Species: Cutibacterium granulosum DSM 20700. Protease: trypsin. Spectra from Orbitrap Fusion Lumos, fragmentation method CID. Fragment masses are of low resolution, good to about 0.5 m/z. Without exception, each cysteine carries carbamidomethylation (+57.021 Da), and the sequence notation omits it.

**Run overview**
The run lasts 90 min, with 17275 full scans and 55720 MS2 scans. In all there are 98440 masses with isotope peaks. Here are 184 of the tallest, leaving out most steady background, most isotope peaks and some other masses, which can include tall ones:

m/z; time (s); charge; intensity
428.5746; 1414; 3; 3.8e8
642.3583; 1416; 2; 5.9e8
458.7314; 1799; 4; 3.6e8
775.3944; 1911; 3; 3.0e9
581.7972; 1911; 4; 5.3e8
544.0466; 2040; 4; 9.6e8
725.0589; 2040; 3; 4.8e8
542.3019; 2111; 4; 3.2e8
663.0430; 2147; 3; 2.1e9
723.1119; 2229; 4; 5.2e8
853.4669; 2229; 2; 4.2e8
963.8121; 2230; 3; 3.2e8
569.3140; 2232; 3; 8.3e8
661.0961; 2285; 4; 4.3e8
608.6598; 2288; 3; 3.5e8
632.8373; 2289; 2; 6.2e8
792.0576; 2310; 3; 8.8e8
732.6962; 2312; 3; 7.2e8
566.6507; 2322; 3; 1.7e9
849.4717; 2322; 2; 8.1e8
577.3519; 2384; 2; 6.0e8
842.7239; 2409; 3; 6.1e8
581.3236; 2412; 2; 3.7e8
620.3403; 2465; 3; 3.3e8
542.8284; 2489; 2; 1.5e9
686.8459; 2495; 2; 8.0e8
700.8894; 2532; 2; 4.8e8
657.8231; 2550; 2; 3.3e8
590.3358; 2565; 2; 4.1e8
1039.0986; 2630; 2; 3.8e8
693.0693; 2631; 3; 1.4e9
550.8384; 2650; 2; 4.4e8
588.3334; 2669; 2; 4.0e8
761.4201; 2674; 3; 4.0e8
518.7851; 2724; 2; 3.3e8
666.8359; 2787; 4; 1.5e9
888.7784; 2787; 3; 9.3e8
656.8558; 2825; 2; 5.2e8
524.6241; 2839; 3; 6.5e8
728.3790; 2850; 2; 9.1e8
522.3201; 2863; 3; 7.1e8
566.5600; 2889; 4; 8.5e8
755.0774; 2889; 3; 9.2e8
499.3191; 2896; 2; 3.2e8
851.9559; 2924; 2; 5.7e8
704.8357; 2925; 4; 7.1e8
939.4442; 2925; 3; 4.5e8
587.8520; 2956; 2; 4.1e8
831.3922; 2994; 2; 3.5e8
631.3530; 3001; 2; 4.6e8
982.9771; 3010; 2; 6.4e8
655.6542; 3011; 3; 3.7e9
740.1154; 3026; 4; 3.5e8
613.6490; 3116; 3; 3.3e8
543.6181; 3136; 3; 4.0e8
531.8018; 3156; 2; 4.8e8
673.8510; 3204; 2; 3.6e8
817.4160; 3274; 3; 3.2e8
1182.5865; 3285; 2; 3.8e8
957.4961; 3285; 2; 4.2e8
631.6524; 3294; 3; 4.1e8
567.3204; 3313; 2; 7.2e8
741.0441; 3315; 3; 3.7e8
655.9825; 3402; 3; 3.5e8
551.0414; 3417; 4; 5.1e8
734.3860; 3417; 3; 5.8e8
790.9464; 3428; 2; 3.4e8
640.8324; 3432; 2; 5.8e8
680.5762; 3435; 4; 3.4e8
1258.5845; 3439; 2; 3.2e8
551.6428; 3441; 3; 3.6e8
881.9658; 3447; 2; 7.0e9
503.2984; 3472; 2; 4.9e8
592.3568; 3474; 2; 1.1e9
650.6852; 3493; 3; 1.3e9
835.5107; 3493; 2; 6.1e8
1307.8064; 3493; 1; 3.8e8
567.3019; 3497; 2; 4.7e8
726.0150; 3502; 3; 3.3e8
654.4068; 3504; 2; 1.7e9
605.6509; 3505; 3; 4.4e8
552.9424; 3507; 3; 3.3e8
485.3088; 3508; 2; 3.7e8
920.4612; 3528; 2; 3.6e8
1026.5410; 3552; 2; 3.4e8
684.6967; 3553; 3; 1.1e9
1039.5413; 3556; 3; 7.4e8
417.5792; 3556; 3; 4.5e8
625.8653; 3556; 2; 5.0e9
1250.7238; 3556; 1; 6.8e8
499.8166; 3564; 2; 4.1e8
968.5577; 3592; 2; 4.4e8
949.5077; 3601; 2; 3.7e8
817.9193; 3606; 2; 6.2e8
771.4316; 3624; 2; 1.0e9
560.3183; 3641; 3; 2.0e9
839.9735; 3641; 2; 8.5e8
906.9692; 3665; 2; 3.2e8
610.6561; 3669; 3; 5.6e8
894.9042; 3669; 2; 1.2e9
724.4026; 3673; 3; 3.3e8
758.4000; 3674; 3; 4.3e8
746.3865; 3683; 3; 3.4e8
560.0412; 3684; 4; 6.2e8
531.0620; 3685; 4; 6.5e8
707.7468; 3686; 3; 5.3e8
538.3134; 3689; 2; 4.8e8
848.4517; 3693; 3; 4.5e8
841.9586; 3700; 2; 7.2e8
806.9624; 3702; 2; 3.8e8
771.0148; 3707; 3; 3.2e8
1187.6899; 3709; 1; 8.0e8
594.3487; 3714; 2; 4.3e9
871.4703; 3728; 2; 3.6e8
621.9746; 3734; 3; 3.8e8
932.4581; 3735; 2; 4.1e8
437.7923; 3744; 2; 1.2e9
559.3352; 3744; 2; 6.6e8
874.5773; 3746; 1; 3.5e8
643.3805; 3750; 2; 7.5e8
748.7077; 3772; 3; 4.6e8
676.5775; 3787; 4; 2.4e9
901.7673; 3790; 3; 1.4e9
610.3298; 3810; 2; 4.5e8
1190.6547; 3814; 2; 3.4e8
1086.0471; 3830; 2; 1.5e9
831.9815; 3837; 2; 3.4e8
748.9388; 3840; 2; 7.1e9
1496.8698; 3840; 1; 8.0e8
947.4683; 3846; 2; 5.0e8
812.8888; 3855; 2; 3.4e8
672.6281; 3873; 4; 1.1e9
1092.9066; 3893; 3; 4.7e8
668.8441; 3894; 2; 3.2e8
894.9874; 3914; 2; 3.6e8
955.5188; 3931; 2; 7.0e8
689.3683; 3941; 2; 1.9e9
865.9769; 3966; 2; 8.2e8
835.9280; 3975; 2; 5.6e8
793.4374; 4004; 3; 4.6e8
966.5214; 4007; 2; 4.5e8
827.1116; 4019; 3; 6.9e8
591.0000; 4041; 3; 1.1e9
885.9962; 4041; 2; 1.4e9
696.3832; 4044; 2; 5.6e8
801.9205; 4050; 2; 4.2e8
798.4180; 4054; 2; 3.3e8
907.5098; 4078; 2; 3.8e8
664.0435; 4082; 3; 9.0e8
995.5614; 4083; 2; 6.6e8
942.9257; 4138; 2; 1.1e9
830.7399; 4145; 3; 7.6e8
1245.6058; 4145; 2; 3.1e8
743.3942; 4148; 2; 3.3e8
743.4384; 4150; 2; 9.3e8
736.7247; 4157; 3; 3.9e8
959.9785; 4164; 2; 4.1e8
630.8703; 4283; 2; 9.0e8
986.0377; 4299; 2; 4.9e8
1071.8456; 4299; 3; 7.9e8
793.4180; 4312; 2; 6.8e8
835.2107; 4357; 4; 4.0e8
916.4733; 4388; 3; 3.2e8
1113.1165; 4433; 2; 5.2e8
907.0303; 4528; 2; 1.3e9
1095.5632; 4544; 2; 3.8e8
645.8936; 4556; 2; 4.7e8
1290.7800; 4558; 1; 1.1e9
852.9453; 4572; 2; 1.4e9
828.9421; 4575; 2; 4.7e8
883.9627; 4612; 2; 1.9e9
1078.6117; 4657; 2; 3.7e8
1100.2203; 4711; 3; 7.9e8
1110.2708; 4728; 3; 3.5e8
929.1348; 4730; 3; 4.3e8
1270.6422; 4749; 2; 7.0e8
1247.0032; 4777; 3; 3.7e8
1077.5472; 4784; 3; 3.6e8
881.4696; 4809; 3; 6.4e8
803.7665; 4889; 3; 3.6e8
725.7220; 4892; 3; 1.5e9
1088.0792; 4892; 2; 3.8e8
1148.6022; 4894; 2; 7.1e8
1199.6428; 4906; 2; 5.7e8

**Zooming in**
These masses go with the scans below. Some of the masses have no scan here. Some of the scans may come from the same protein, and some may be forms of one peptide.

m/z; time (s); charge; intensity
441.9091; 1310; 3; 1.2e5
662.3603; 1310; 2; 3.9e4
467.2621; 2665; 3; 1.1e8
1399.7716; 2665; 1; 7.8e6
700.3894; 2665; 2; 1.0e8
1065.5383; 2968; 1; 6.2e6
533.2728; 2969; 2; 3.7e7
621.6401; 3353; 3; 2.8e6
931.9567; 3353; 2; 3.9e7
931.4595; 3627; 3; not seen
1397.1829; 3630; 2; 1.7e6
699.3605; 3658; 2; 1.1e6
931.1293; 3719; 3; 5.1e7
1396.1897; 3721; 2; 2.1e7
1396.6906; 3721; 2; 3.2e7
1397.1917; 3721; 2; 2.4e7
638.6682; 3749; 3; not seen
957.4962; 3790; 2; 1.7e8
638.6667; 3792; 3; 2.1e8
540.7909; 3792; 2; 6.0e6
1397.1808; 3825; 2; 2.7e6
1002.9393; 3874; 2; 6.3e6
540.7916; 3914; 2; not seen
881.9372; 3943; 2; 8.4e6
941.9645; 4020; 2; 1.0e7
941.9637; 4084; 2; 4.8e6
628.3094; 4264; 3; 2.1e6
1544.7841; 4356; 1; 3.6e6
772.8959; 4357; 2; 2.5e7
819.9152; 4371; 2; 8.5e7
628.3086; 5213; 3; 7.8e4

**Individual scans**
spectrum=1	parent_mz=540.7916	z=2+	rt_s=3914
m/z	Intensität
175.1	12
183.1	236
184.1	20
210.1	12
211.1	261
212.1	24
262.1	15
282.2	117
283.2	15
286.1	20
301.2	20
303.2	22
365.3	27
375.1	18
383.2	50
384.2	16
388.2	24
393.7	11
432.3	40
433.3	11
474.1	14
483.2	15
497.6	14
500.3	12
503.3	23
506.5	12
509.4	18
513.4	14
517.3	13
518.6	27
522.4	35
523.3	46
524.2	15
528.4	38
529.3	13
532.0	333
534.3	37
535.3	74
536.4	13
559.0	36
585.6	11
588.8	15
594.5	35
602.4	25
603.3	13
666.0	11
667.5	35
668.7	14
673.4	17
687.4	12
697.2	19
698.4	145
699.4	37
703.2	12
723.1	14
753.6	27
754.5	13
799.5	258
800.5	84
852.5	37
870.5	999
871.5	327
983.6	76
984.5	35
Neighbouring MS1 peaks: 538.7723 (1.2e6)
Fragment ions:
301.2 → y3
388.2 → y4
535.3 → y5
698.4 → y6
799.5 → y7
870.5 → y8
983.6 → y9
211.1 → b2
282.2 → b3
383.2 → b4
852.5 → y8-H2O
365.3 → b4-H2O
528.4 → b5-H2O
183.1 → a2
532.0 → prec-H2O²⁺
384.2 → b4 13C
529.3 → b5-H2O 13C
536.4 → y5 13C
699.4 → y6 13C
800.5 → y7 13C
871.5 → y8 13C
984.5 → y9 13C
Candidate peptides:
1. PLATYFSGPK: firm
Protein: Glycerol kinase (glpK, A0A9X5LUC9)

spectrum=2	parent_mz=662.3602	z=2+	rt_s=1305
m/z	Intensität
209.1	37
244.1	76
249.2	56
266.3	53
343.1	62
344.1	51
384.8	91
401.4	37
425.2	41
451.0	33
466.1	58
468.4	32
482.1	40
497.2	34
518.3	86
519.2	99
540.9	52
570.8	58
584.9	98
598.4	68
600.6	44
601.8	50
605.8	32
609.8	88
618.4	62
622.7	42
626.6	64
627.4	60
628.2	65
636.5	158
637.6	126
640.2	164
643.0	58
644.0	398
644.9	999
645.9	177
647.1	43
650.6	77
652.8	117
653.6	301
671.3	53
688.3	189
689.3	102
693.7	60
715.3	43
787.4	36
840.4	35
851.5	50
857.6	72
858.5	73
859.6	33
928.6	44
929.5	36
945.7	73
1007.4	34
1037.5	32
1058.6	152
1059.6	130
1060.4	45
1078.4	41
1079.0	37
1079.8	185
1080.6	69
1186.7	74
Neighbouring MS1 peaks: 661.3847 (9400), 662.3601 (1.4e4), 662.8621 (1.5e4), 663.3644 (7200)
Fragment ions:
518.3 → y4
688.3 → y6
858.5 → y8
945.7 → y9
1058.6 → y10
1186.7 → y11
266.3 → b2
636.5 → b6
671.3 → y6-NH3
840.4 → y8-H2O
928.6 → y9-NH3
584.9 → y11-H2O²⁺
249.2 → b2-NH3
519.2 → b5-H2O
618.4 → b6-H2O
653.6 → prec-H2O²⁺
689.3 → y6 13C
859.6 → y8 13C
1059.6 → y10 13C
Candidate peptides:
1. HQLSAVGITNQR: firm
Protein: Glycerol kinase (glpK, A0A9X5LUC9)

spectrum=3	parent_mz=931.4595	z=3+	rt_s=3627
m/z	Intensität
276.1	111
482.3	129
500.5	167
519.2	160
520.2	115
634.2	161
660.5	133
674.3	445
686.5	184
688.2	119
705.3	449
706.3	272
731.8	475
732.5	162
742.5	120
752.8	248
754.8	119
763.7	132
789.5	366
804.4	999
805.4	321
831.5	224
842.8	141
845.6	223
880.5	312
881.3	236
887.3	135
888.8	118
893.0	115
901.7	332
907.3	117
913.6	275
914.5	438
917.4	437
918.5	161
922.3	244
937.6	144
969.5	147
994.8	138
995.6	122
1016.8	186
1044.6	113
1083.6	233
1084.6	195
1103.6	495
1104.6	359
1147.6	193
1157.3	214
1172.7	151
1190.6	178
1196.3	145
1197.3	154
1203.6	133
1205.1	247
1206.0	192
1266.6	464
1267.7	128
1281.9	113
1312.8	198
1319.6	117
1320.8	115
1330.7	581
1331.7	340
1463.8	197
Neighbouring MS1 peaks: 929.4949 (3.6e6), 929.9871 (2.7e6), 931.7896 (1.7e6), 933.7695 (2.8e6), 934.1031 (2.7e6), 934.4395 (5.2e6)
Fragment ions:
276.1 → y2
519.2 → y4
705.3 → y5
804.4 → y6
917.4 → y7
1103.6 → y9
1266.6 → y10
731.8 → y12²⁺
1281.9 → y22²⁺
888.8 → y23³⁺
686.5 → b6
1330.7 → b12
763.7 → b14²⁺
845.6 → b15²⁺
1044.6 → b19²⁺
482.3 → b5-H2O
805.4 → y6 13C
918.5 → y7 13C
1104.6 → y9 13C
1267.7 → y10 13C
1331.7 → b12 13C
Candidate peptides:
1. ETAVVWDKNTGEPVYN(deam)AIVWQDTR: good
Protein: Glycerol kinase (glpK, A0A9X5LUC9)

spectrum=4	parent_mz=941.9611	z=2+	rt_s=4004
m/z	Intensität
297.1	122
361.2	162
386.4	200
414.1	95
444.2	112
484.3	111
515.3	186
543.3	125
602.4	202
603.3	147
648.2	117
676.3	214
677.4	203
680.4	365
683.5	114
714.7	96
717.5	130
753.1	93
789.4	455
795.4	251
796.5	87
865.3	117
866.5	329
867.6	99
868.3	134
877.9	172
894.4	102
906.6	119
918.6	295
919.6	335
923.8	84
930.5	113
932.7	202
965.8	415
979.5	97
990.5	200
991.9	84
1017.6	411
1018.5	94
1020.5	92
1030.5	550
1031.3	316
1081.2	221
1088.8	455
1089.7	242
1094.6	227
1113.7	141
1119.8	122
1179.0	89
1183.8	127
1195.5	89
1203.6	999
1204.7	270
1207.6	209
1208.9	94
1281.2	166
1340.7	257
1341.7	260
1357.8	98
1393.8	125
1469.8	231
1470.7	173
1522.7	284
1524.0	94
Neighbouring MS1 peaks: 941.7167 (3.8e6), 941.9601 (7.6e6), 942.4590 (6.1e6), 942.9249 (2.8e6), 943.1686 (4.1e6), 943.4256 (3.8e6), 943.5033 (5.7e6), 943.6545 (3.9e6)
Fragment ions:
361.2 → y3
676.3 → y5
789.4 → y6
918.6 → y7
1017.6 → y8
1088.8 → y9
1203.6 → y10
602.4 → y10²⁺
1340.7 → y11
1469.8 → y12
906.6 → y15²⁺
414.1 → b4
543.3 → b5
680.4 → b6
795.4 → b7
866.5 → b8
1094.6 → b10
1207.6 → b11
1393.8 → b12
1522.7 → b13
515.3 → a5
796.5 → b7 13C
867.6 → b8 13C
1018.5 → y8 13C
1089.7 → y9 13C
1204.7 → y10 13C
1341.7 → y11 13C
1470.7 → y12 13C
Candidate peptides:
1. AGWVEHDAVEIWESVR: firm
Protein: Glycerol kinase (glpK, A0A9X5LUC9)

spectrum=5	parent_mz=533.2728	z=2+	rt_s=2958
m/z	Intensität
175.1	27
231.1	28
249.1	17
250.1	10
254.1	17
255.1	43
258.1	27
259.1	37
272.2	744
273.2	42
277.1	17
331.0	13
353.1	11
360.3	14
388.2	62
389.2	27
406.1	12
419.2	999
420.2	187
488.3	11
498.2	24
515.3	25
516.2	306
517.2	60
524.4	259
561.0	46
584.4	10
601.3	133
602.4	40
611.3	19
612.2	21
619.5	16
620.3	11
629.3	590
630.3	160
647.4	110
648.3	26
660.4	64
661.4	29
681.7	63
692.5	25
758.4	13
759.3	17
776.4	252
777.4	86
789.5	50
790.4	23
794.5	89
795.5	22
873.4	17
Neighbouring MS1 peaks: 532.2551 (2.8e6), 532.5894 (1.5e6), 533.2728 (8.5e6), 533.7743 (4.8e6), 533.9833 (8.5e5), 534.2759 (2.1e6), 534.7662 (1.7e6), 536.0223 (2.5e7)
Fragment ions:
175.1 → y1
272.2 → y2
419.2 → y3
660.4 → y5
789.5 → y6
647.4 → b5
794.5 → b6
255.1 → y2-NH3
515.3 → y4-NH3
259.1 → b2-H2O
388.2 → b3-H2O
516.2 → b4-H2O
629.3 → b5-H2O
776.4 → b6-H2O
524.4 → prec-H2O²⁺
420.2 → y3 13C
648.3 → b5 13C
661.4 → y5 13C
790.4 → y6 13C
795.5 → b6 13C
Candidate peptides:
1. EFEQIFPR: firm
Protein: Glycerol kinase (glpK, A0A9X5LUC9)

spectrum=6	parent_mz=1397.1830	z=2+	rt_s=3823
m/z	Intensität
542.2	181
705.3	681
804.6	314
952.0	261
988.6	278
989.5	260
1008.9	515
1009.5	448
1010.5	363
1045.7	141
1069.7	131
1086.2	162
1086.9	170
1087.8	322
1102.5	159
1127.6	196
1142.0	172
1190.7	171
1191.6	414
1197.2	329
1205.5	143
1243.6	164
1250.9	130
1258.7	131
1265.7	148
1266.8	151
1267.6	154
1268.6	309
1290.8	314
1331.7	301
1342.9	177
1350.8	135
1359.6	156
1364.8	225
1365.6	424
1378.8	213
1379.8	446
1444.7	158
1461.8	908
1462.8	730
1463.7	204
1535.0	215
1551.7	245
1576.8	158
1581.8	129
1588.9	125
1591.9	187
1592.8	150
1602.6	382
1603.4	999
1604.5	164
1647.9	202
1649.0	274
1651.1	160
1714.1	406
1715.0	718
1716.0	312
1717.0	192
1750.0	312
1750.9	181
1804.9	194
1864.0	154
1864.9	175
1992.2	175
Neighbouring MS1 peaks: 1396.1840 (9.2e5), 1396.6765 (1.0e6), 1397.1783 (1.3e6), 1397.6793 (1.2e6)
Fragment ions:
705.3 → y5
804.6 → y6
988.6 → y8
1102.5 → y9
1265.7 → y10
1364.8 → y11
1461.8 → y12
1647.9 → y14
1864.0 → y16
1992.2 → y17
1331.7 → b12
1804.9 → b16
1444.7 → y12-NH3
1127.6 → b10-H2O
1462.8 → y12 13C
1864.9 → y16 13C
Candidate peptides:
1. ETAVVWDKN(deam)TGEPVYNAIVWQDTR at M+1: good
Protein: Glycerol kinase (glpK, A0A9X5LUC9)

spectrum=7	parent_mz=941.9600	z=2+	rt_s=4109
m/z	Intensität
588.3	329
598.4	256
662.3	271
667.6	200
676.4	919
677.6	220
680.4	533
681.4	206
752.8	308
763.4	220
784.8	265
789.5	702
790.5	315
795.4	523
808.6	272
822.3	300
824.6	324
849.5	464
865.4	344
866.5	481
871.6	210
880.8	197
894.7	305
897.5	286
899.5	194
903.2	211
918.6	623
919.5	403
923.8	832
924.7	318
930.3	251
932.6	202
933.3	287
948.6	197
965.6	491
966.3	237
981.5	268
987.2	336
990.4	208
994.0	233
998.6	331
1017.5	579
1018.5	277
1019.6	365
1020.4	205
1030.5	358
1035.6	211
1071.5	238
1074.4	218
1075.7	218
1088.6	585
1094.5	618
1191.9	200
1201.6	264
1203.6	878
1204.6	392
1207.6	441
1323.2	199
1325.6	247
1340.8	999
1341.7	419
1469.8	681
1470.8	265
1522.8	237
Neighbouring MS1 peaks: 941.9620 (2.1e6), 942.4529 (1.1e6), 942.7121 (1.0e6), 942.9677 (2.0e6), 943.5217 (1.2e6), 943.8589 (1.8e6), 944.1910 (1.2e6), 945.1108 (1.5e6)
The same precursor as scan 4, but 2 min later. Shared peaks include scan 4's y5, y6, y7, y8, y9, y10, y11 and y12.
Fragment ions:
676.4 → y5
789.5 → y6
918.6 → y7
1017.5 → y8
1088.6 → y9
1203.6 → y10
1340.8 → y11
1469.8 → y12
680.4 → b6
795.4 → b7
866.5 → b8
965.6 → b9
1094.5 → b10
1207.6 → b11
1522.8 → b13
897.5 → y15-H2O²⁺
662.3 → b6-H2O
933.3 → prec-H2O²⁺
681.4 → b6 13C
790.5 → y6 13C
919.5 → y7 13C
1018.5 → y8 13C
1204.6 → y10 13C
1341.7 → y11 13C
1470.8 → y12 13C
Candidate peptides:
1. AGWVEHDAVEIWESVR: firm
Protein: Glycerol kinase (glpK, A0A9X5LUC9)

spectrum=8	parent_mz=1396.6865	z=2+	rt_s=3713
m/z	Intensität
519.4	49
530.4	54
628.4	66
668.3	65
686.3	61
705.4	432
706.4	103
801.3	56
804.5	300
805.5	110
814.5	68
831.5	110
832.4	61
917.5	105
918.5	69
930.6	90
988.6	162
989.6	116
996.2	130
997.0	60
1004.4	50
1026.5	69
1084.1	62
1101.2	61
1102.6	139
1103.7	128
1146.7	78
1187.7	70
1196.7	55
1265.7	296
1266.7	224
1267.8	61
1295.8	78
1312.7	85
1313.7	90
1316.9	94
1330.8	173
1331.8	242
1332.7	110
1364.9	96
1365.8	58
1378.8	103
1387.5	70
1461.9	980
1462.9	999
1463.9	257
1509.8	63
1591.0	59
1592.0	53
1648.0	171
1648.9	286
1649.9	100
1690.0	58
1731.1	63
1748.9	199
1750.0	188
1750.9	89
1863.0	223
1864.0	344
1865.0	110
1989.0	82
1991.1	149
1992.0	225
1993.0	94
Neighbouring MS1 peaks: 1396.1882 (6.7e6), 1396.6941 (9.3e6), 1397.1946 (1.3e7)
Fragment ions:
519.4 → y4
705.4 → y5
804.5 → y6
917.5 → y7
988.6 → y8
1103.7 → y9
1266.7 → y10
1365.8 → y11
1462.9 → y12
1648.9 → y14
1750.0 → y15
1864.0 → y16
1992.0 → y17
1196.7 → y20²⁺
686.3 → b6
801.3 → b7
1330.8 → b12
1690.0 → b15
1989.0 → b18
1187.7 → y20-H2O²⁺
668.3 → b6-H2O
1026.5 → b9-NH3
1312.7 → b12-H2O
1313.7 → b12-NH3
1509.8 → b14-NH3
706.4 → y5 13C
805.5 → y6 13C
918.5 → y7 13C
989.6 → y8 13C
1267.8 → y10 13C
1463.9 → y12 13C
1649.9 → y14 13C
1750.9 → y15 13C
1865.0 → y16 13C
1993.0 → y17 13C
Candidate peptides:
1. ETAVVWDKNTGEPVYN(deam)AIVWQDTR: tentative
2. ETAVVWDKNTGEPVYNAIVWQDTR at M+1: speculative
3. ETAVVWDKN(deam)TGEPVYNAIVWQDTR: speculative
Protein: Glycerol kinase (glpK, A0A9X5LUC9)

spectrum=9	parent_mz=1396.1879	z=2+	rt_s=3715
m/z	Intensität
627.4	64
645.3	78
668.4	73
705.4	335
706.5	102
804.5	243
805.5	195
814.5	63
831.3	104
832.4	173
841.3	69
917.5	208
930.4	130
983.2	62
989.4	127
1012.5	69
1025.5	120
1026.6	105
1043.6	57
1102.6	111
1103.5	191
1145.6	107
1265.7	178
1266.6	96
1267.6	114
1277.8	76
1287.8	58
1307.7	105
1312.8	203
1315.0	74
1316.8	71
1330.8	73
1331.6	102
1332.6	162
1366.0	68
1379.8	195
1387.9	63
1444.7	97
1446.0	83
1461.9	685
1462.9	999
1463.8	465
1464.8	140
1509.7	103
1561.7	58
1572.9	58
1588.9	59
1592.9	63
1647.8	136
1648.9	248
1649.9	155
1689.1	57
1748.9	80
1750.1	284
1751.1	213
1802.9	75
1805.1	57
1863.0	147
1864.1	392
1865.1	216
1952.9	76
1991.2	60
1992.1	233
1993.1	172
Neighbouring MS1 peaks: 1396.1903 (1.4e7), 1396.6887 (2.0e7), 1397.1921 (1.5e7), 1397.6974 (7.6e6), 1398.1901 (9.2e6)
Against scan 3, the neutral mass is about 1.00 Da lighter. Shared peaks include that scan's b12, y5, y6 and y7.
Fragment ions:
705.4 → y5
804.5 → y6
917.5 → y7
1102.6 → y9
1265.7 → y10
1461.9 → y12
1647.8 → y14
1748.9 → y15
1863.0 → y16
1331.6 → y23²⁺
1043.6 → b9
1330.8 → b12
1444.7 → y12-NH3
1572.9 → y13-H2O
668.4 → b6-H2O
1025.5 → b9-H2O
1509.7 → b14-NH3
706.5 → y5 13C
1266.6 → y10 13C
Candidate peptides:
1. ETAVVWDKNTGEPVYNAIVWQDTR: good
Protein: Glycerol kinase (glpK, A0A9X5LUC9)

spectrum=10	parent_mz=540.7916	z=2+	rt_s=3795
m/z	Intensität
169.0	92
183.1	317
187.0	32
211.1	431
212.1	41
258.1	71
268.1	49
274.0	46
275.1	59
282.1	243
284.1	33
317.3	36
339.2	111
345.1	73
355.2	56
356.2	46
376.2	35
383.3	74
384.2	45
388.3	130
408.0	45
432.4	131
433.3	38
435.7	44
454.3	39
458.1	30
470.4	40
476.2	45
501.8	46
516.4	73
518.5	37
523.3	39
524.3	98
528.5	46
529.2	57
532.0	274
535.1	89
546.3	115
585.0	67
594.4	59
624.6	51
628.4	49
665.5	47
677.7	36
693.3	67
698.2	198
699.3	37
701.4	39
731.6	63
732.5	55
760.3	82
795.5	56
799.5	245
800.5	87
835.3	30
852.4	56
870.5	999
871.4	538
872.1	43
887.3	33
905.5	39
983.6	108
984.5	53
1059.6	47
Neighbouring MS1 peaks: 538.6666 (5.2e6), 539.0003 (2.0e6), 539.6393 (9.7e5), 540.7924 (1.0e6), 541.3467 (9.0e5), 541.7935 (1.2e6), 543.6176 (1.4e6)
Same precursor as scan 1, but 2 min earlier. Recurring here: scan 1's b3, b4, y4, y5, y6, y7, y8 and y9.
Fragment ions:
388.3 → y4
535.1 → y5
698.2 → y6
799.5 → y7
870.5 → y8
983.6 → y9
211.1 → b2
282.1 → b3
383.3 → b4
546.3 → b5
693.3 → b6
284.1 → y3-NH3
852.4 → y8-H2O
528.5 → b5-H2O
183.1 → a2
355.2 → a4
532.0 → prec-H2O²⁺
699.3 → y6 13C
800.5 → y7 13C
871.4 → y8 13C
984.5 → y9 13C
Candidate peptides:
1. PLATYFSGPK: firm
Protein: Glycerol kinase (glpK, A0A9X5LUC9)

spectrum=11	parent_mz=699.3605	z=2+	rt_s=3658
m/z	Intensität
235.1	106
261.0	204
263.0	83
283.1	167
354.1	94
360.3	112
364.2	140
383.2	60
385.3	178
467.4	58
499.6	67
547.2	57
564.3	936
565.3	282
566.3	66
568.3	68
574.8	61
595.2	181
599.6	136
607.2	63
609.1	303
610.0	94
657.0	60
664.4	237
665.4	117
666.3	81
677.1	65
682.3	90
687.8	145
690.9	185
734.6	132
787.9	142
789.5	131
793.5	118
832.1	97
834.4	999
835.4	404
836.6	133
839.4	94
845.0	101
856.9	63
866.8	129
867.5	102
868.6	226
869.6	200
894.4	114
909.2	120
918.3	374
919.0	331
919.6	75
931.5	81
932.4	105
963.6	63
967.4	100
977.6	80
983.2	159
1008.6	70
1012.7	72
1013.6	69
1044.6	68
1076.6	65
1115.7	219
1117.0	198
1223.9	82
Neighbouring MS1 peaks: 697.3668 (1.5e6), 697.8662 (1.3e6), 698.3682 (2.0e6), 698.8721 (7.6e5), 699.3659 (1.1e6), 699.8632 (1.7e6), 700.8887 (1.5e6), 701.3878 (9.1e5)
Fragment ions:
283.1 → y2
354.1 → y3
467.4 → y4
564.3 → y5
734.6 → y7
894.4 → y8
664.4 → b5
834.4 → b7
931.5 → b8
1044.6 → b9
1115.7 → b10
609.1 → b11²⁺
565.3 → y5 13C
665.4 → b5 13C
835.4 → b7 13C
Candidate peptides:
1. FKDICGLPLATY: firm
Protein: Glycerol kinase (glpK, A0A9X5LUC9)

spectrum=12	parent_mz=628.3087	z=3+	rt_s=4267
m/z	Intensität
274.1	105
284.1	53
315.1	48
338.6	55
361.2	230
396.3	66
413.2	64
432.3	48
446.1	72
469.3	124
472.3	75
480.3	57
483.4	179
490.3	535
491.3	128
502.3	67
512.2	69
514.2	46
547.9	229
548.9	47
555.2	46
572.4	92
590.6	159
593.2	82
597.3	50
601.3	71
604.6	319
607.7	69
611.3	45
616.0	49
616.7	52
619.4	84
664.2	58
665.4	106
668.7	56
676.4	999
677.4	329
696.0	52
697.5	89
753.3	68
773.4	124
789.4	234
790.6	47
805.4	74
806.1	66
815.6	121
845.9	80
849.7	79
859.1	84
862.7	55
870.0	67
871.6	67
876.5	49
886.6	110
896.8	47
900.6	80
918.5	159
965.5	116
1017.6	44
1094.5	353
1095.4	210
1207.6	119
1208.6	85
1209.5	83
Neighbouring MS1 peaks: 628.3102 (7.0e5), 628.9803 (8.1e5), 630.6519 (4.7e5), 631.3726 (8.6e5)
The same neutral mass as scan 7, at another charge, but 3 min later. The peaks in common include that scan's b9, b10, b11, y5, y6, y7 and y8.
Fragment ions:
274.1 → y2
361.2 → y3
490.3 → y4
676.4 → y5
338.6 → y5²⁺
789.4 → y6
918.5 → y7
1017.6 → y8
315.1 → b3
965.5 → b9
483.4 → b9²⁺
1094.5 → b10
547.9 → b10²⁺
1207.6 → b11
604.6 → b11²⁺
697.5 → b12²⁺
805.4 → b14²⁺
472.3 → y4-H2O
845.9 → b15-H2O²⁺
491.3 → y4 13C
677.4 → y5 13C
790.6 → y6 13C
1095.4 → b10 13C
1208.6 → b11 13C
Candidate peptides:
1. AGWVEHDAVEIWESVR: firm
Protein: Glycerol kinase (glpK, A0A9X5LUC9)

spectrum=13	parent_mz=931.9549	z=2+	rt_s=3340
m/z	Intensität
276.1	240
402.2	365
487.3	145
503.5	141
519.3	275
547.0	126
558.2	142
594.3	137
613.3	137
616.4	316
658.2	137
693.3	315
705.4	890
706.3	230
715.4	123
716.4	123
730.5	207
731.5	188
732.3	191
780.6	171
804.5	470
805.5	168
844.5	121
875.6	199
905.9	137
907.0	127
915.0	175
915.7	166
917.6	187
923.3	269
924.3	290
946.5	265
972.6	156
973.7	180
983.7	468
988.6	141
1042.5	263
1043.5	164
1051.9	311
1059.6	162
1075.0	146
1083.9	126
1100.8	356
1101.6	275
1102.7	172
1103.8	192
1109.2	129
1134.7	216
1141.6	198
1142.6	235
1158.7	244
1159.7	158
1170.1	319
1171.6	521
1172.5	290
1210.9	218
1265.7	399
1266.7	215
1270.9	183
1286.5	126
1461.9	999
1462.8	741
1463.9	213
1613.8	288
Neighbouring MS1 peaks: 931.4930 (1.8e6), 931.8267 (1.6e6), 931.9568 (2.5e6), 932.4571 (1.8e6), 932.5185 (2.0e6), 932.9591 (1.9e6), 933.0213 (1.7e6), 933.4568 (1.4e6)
Relative to scan 9, this peptide measures about 928.47 Da lighter. Shared peaks include that scan's y5, y6, y7, y10 and y12. Shifted by that mass: scan 9's b12 to 402.2 (b4 here).
Fragment ions:
276.1 → y2
519.3 → y4
705.4 → y5
804.5 → y6
917.6 → y7
988.6 → y8
1265.7 → y10
1461.9 → y12
402.2 → b4
946.5 → b9
1059.6 → b10
1158.7 → b11
1042.5 → b10-NH3
1141.6 → b11-NH3
923.3 → prec-H2O²⁺
706.3 → y5 13C
805.5 → y6 13C
1043.5 → b10-NH3 13C
1159.7 → b11 13C
1266.7 → y10 13C
1462.8 → y12 13C
Candidate peptides:
1. NTGEPVYNAIVWQDTR: firm
Protein: Glycerol kinase (glpK, A0A9X5LUC9)

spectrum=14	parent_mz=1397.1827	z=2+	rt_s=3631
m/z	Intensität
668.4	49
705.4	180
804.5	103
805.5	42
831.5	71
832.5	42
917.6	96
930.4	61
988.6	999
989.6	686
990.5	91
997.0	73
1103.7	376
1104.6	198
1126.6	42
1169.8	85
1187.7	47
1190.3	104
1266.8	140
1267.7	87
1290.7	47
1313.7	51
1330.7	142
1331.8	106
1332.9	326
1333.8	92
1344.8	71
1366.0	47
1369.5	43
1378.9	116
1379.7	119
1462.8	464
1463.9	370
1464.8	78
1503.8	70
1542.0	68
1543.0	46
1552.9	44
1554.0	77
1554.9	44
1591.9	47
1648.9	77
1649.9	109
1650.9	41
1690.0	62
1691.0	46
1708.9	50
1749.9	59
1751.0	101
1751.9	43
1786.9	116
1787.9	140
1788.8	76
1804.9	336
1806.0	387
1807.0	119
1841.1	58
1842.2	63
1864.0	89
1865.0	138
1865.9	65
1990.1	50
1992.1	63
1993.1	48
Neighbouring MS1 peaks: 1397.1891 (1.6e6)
Fragment ions:
705.4 → y5
804.5 → y6
917.6 → y7
988.6 → y8
1103.7 → y9
1266.8 → y10
1462.8 → y12
1591.9 → y13
1648.9 → y14
1749.9 → y15
1864.0 → y16
1992.1 → y17
1330.7 → b12
1690.0 → b15
1804.9 → b16
1187.7 → y20-H2O²⁺
668.4 → b6-H2O
1126.6 → b10-H2O
1313.7 → b12-NH3
1786.9 → b16-H2O
1787.9 → b16-NH3
805.5 → y6 13C
989.6 → y8 13C
1104.6 → y9 13C
1267.7 → y10 13C
1331.8 → b12 13C
1463.9 → y12 13C
1691.0 → b15 13C
1788.8 → b16-NH3 13C
1806.0 → b16 13C
1993.1 → y17 13C
Candidate peptides:
1. ETAVVWDKNTGEPVYN(deam)AIVWQDTR at M+1: fair
2. ETAVVWDKN(deam)TGEPVYN(deam)AIVWQDTR: speculative
Protein: Glycerol kinase (glpK, A0A9X5LUC9)

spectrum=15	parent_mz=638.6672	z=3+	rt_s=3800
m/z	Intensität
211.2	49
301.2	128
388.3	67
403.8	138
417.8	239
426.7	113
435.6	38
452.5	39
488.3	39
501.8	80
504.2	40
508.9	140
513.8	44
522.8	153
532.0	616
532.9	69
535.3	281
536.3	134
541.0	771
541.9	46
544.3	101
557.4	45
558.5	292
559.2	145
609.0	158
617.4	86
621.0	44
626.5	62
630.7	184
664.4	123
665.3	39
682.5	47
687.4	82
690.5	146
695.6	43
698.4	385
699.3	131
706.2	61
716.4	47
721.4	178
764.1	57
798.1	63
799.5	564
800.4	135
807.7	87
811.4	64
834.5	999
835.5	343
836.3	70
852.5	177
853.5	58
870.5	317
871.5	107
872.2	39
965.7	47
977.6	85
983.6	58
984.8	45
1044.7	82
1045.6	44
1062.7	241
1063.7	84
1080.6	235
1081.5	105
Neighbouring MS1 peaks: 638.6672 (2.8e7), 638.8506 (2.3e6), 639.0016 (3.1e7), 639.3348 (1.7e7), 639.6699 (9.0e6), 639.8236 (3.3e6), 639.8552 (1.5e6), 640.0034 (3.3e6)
Against scan 11, this peptide measures about 516.27 Da heavier. Recurring here: that scan's b5, b7, b9 and b11²⁺. Moved by the same mass: that scan's y2 to 799.5 (y7 here), y3 to 870.5 (y8 here), y4 to 983.6 (y9 here), y5 to 1080.6 (y10 here).
Fragment ions:
301.2 → y3
388.3 → y4
535.3 → y5
698.4 → y6
799.5 → y7
870.5 → y8
983.6 → y9
1080.6 → y10
541.0 → y10²⁺
504.2 → b4
664.4 → b5
721.4 → b6
834.5 → b7
417.8 → b7²⁺
1044.7 → b9
522.8 → b9²⁺
558.5 → b10²⁺
609.0 → b11²⁺
690.5 → b12²⁺
764.1 → b13²⁺
807.7 → b14²⁺
852.5 → y8-H2O
532.0 → y10-H2O²⁺
513.8 → b9-H2O²⁺
536.3 → y5 13C
665.3 → b5 13C
699.3 → y6 13C
800.4 → y7 13C
835.5 → b7 13C
871.5 → y8 13C
1045.6 → b9 13C
1081.5 → y10 13C
Candidate peptides:
1. FKDICGLPLATYFSGPK: firm
Protein: Glycerol kinase (glpK, A0A9X5LUC9)

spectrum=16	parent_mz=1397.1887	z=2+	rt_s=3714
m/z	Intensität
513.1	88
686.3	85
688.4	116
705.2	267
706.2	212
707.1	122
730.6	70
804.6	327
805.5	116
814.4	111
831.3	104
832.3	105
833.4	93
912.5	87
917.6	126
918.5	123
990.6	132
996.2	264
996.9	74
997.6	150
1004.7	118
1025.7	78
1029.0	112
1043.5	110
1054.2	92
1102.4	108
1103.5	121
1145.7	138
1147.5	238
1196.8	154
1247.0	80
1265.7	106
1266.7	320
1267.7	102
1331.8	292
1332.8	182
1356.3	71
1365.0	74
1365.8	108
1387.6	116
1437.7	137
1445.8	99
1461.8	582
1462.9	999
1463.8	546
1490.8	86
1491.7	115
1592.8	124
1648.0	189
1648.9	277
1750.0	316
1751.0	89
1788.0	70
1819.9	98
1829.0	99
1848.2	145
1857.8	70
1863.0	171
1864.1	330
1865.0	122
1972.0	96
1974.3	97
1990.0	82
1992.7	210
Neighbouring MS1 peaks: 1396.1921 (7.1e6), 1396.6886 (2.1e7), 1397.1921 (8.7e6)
Fragment ions:
804.6 → y6
917.6 → y7
1103.5 → y9
1266.7 → y10
1365.8 → y11
1462.9 → y12
1648.9 → y14
1750.0 → y15
1864.1 → y16
996.9 → y17²⁺
1054.2 → y18²⁺
1196.8 → y20²⁺
686.3 → b6
1043.5 → b9
688.4 → y5-NH3
912.5 → b8-NH3
1025.7 → b9-H2O
1788.0 → b16-NH3
1972.0 → b18-NH3
1387.6 → prec-H2O²⁺
805.5 → y6 13C
1267.7 → y10 13C
1463.8 → y12 13C
1751.0 → y15 13C
1865.0 → y16 13C
Candidate peptides:
1. ETAVVWDKNTGEPVYN(deam)AIVWQDTR at M+1: fair
2. ETAVVWDKNTGEPVYNAIVWQ(deam)DTR at M+1: speculative
Protein: Glycerol kinase (glpK, A0A9X5LUC9)

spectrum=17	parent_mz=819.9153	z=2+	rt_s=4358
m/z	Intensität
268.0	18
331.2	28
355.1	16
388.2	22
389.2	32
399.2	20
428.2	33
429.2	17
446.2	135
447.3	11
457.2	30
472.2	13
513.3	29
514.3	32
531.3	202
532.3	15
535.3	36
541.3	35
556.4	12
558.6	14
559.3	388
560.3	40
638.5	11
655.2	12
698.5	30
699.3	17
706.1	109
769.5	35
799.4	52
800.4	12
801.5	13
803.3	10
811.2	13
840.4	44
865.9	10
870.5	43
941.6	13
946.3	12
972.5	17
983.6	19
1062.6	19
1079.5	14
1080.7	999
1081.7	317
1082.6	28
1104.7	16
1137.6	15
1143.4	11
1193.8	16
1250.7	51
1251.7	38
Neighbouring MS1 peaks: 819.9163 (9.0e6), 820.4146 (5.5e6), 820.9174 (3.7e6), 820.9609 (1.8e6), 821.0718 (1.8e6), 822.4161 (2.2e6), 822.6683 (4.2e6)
Compared with scan 15, this peptide measures about 275.16 Da lighter. The peaks in common include that scan's y4, y5, y6, y7, y8 and y10. Shifted by that mass: scan 15's b5 to 389.2 (b3 here), b6 to 446.2 (b4 here), b7 to 559.3 (b5 here), b9 to 769.5 (b7 here).
Fragment ions:
388.2 → y4
535.3 → y5
698.5 → y6
799.4 → y7
870.5 → y8
1080.7 → y10
1250.7 → y12
706.1 → y13²⁺
389.2 → b3
446.2 → b4
559.3 → b5
769.5 → b7
840.4 → b8
941.6 → b9
428.2 → b4-H2O
541.3 → b5-H2O
531.3 → a5
447.3 → b4 13C
560.3 → b5 13C
699.3 → y6 13C
800.4 → y7 13C
1081.7 → y10 13C
Candidate peptides:
1. DICGLPLATYFSGPK: firm
Protein: Glycerol kinase (glpK, A0A9X5LUC9)

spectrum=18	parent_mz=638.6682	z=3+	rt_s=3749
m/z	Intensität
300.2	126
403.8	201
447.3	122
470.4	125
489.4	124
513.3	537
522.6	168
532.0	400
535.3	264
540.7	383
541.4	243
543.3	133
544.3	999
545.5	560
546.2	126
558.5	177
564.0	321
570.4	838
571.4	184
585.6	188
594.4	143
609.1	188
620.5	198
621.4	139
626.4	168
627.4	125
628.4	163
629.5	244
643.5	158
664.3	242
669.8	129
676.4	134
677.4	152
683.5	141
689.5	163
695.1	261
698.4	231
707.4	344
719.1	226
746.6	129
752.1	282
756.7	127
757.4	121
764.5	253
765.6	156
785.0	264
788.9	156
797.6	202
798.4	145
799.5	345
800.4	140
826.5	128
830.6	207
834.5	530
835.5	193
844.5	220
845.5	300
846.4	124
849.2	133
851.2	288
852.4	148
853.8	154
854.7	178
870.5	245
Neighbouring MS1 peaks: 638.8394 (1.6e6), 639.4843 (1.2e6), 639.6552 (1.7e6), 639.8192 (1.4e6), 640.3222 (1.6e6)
The same precursor as scan 15. Shared peaks include that scan's b7, b10²⁺, b11²⁺, y5, y6, y7, y8 and y10²⁺.
Fragment ions:
535.3 → y5
698.4 → y6
799.5 → y7
870.5 → y8
540.7 → y10²⁺
664.3 → b5
834.5 → b7
558.5 → b10²⁺
609.1 → b11²⁺
800.4 → y7 13C
835.5 → b7 13C
Candidate peptides:
1. FKDICGLPLATYFSGPK: good
Protein: Glycerol kinase (glpK, A0A9X5LUC9)

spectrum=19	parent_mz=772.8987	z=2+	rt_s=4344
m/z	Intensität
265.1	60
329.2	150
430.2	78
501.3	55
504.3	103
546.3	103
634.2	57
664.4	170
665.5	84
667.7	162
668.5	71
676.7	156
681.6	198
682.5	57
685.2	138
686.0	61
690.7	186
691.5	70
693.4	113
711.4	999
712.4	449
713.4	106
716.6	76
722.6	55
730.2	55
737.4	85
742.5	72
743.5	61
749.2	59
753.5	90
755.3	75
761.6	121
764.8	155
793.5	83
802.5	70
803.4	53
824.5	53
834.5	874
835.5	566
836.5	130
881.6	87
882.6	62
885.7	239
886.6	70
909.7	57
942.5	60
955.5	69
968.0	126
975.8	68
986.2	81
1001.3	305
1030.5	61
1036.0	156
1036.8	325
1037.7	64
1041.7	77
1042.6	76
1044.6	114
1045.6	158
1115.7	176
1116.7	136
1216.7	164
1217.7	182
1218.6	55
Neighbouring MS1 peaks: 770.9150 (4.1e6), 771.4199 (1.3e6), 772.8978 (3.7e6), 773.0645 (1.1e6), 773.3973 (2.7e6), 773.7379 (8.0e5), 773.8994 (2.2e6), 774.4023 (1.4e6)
Compared with scan 11, the neutral mass is about 147.08 Da heavier. Shared peaks include scan 11's b5, b7, b9 and b10. Moved by the same mass: that scan's y2 to 430.2 (y3 here), y3 to 501.3 (y4 here), y5 to 711.4 (y6 here), y7 to 881.6 (y8 here), y8 to 1041.7 (y9 here).
Fragment ions:
329.2 → y2
430.2 → y3
501.3 → y4
711.4 → y6
824.5 → y7
881.6 → y8
1041.7 → y9
504.3 → b4
664.4 → b5
834.5 → b7
1044.6 → b9
1115.7 → b10
1216.7 → b11
693.4 → y6-H2O
665.5 → b5 13C
712.4 → y6 13C
835.5 → b7 13C
882.6 → y8 13C
1116.7 → b10 13C
Candidate peptides:
1. FKDICGLPLATYF: firm
Protein: Glycerol kinase (glpK, A0A9X5LUC9)

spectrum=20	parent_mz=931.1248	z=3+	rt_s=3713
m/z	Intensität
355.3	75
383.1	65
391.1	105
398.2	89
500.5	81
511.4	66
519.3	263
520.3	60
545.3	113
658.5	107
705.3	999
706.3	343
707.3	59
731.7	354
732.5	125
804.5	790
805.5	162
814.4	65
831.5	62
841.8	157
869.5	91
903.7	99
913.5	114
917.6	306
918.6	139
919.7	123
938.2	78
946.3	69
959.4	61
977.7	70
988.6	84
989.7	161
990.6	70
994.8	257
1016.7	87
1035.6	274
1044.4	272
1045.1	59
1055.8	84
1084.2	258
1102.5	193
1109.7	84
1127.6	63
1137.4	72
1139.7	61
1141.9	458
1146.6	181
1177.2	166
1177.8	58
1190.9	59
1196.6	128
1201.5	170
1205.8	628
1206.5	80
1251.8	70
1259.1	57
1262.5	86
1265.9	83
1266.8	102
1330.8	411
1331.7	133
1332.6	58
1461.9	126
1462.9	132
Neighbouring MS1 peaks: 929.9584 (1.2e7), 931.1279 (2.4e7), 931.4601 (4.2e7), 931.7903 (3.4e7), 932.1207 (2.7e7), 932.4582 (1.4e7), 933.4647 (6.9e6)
Same neutral mass as scan 9, in a different charge state and at about the same time. The peaks in common include scan 9's b12, y5, y6, y7, y9 and y12.
Fragment ions:
391.1 → y3
519.3 → y4
705.3 → y5
804.5 → y6
917.6 → y7
988.6 → y8
1102.5 → y9
1461.9 → y12
731.7 → y12²⁺
1146.6 → y19²⁺
1196.6 → y20²⁺
500.5 → b5
1330.8 → b12
938.2 → b17²⁺
994.8 → b18²⁺
1044.4 → b19²⁺
1137.4 → b20²⁺
383.1 → b4-H2O
1127.6 → b10-NH3
658.5 → a6 or y17-H2O³⁺
1201.5 → b11 or b21²⁺
520.3 → y4 13C
706.3 → y5 13C
805.5 → y6 13C
918.6 → y7 13C
1462.9 → y12 13C
Candidate peptides:
1. ETAVVWDKNTGEPVYNAIVWQDTR: good
Protein: Glycerol kinase (glpK, A0A9X5LUC9)

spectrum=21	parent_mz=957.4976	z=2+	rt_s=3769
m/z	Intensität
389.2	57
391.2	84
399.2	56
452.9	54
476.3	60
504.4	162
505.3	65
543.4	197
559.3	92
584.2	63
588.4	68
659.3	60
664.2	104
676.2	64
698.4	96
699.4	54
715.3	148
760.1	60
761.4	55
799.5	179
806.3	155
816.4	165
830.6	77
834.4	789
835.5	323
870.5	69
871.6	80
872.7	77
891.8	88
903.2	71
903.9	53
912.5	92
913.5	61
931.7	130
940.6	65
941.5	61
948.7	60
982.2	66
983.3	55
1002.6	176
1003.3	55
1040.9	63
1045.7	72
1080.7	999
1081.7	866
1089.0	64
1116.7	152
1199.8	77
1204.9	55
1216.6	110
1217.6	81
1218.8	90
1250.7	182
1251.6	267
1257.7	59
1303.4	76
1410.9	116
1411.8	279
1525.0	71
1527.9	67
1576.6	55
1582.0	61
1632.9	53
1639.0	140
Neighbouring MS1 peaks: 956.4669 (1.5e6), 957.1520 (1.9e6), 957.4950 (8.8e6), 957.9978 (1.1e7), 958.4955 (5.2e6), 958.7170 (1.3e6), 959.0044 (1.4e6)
The same neutral mass as scan 15, in a different charge state. The peaks in common include that scan's b4, b5, b7, y6, y7, y8 and y10.
Fragment ions:
698.4 → y6
799.5 → y7
870.5 → y8
1080.7 → y10
1250.7 → y12
1410.9 → y13
1639.0 → y15
391.2 → b3
504.4 → b4
664.2 → b5
834.4 → b7
931.7 → b8
1216.6 → b11
816.4 → b7-H2O
1199.8 → b11-NH3
476.3 → a4
948.7 → prec-H2O²⁺
505.3 → b4 13C
699.4 → y6 13C
835.5 → b7 13C
1081.7 → y10 13C
1217.6 → b11 13C
Candidate peptides:
1. FKDICGLPLATYFSGPK: firm
Protein: Glycerol kinase (glpK, A0A9X5LUC9)

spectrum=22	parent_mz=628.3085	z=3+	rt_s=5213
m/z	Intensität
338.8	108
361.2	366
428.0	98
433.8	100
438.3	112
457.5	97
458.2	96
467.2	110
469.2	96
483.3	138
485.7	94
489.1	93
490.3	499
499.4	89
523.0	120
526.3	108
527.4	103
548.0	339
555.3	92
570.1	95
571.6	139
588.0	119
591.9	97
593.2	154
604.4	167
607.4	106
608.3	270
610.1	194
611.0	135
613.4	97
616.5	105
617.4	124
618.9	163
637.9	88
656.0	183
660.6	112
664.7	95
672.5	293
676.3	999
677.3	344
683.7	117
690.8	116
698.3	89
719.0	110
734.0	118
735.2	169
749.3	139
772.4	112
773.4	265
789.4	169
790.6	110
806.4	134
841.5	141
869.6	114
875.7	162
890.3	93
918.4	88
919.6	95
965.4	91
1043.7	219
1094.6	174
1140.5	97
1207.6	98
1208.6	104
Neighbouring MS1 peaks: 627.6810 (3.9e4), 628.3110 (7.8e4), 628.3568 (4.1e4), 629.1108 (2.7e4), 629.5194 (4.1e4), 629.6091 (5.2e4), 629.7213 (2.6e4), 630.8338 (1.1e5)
The same precursor as scan 12, but 16 min later. Shared peaks include scan 12's b11, b11²⁺, y3, y4, y5, y5²⁺, y6 and y7.
Fragment ions:
361.2 → y3
490.3 → y4
676.3 → y5
338.8 → y5²⁺
789.4 → y6
918.4 → y7
433.8 → b8²⁺
965.4 → b9
483.3 → b9²⁺
548.0 → b10²⁺
1207.6 → b11
604.4 → b11²⁺
772.4 → y6-NH3
677.3 → y5 13C
Candidate peptides:
1. AGWVEHDAVEIWESVR: good
Protein: Glycerol kinase (glpK, A0A9X5LUC9)

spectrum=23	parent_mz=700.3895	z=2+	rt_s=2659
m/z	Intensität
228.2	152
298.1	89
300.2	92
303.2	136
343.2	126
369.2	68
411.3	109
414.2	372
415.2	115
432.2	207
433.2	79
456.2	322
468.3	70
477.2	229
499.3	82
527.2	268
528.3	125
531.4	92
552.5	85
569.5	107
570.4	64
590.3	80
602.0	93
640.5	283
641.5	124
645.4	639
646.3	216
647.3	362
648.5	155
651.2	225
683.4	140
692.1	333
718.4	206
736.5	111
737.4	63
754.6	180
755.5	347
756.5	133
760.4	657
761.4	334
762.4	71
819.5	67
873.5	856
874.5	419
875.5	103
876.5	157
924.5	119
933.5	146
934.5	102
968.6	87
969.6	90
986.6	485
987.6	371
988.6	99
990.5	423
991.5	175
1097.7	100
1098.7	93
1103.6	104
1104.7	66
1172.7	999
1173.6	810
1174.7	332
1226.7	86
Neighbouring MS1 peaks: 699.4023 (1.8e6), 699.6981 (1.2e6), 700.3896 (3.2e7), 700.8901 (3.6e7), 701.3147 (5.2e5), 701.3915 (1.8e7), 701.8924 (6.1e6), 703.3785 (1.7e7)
Fragment ions:
303.2 → y3
432.2 → y4
531.4 → y5
645.4 → y6
760.4 → y7
873.5 → y8
986.6 → y9
1172.7 → y10
228.2 → b2
414.2 → b3
527.2 → b4
640.5 → b5
755.5 → b6
968.6 → b8
1097.7 → b9
969.6 → y9-NH3
369.2 → b6-H2O²⁺
499.3 → a4
433.2 → y4 13C
528.3 → b4 13C
641.5 → b5 13C
646.3 → y6 13C
756.5 → b6 13C
761.4 → y7 13C
874.5 → y8 13C
987.6 → y9 13C
1173.6 → y10 13C
Candidate peptides:
1. VKWILDNVEGAR: firm
Protein: Glycerol kinase (glpK, A0A9X5LUC9)

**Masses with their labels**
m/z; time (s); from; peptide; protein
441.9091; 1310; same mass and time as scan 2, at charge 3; HQLSAVGITNQR; glpK
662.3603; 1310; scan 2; HQLSAVGITNQR; glpK
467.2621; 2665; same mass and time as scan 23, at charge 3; VKWILDNVEGAR; glpK
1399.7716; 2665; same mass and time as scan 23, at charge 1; VKWILDNVEGAR; glpK
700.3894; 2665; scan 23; VKWILDNVEGAR; glpK
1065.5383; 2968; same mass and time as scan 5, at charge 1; EFEQIFPR; glpK
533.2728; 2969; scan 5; EFEQIFPR; glpK
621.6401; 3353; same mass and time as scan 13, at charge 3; NTGEPVYNAIVWQDTR; glpK
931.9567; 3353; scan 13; NTGEPVYNAIVWQDTR; glpK
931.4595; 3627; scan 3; ETAVVWDKNTGEPVYN(deam)AIVWQDTR; glpK
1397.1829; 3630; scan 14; ETAVVWDKNTGEPVYN(deam)AIVWQDTR at M+1 (uncertain); glpK
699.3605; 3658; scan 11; FKDICGLPLATY; glpK
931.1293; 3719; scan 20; ETAVVWDKNTGEPVYNAIVWQDTR; glpK
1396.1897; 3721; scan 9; ETAVVWDKNTGEPVYNAIVWQDTR; glpK
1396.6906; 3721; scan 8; ETAVVWDKNTGEPVYN(deam)AIVWQDTR (modification uncertain); glpK
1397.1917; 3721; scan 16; ETAVVWDKNTGEPVYN(deam)AIVWQDTR at M+1 (uncertain); glpK
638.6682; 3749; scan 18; FKDICGLPLATYFSGPK; glpK
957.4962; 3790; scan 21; FKDICGLPLATYFSGPK; glpK
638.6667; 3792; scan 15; FKDICGLPLATYFSGPK; glpK
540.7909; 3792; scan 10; PLATYFSGPK; glpK
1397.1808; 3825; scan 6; ETAVVWDKN(deam)TGEPVYNAIVWQDTR at M+1; glpK
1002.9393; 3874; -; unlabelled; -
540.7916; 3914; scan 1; PLATYFSGPK; glpK
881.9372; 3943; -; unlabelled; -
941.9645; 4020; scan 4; AGWVEHDAVEIWESVR; glpK
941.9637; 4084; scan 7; AGWVEHDAVEIWESVR; glpK
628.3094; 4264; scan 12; AGWVEHDAVEIWESVR; glpK
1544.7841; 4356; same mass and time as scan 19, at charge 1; FKDICGLPLATYF; glpK
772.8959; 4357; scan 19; FKDICGLPLATYF; glpK
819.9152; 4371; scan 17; DICGLPLATYFSGPK; glpK
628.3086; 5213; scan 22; AGWVEHDAVEIWESVR; glpK

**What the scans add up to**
- Scans 1, 2, 3, 4, 5, 6, 7, 8, 9, 10, 11, 12, 13, 14, 15, 16, 17, 18, 19, 20, 21, 22 and 23: 11 peptides of Glycerol kinase (glpK, A0A9X5LUC9). These scans cover residues 35-58, 73-108 and 125-153 of its 507 residues.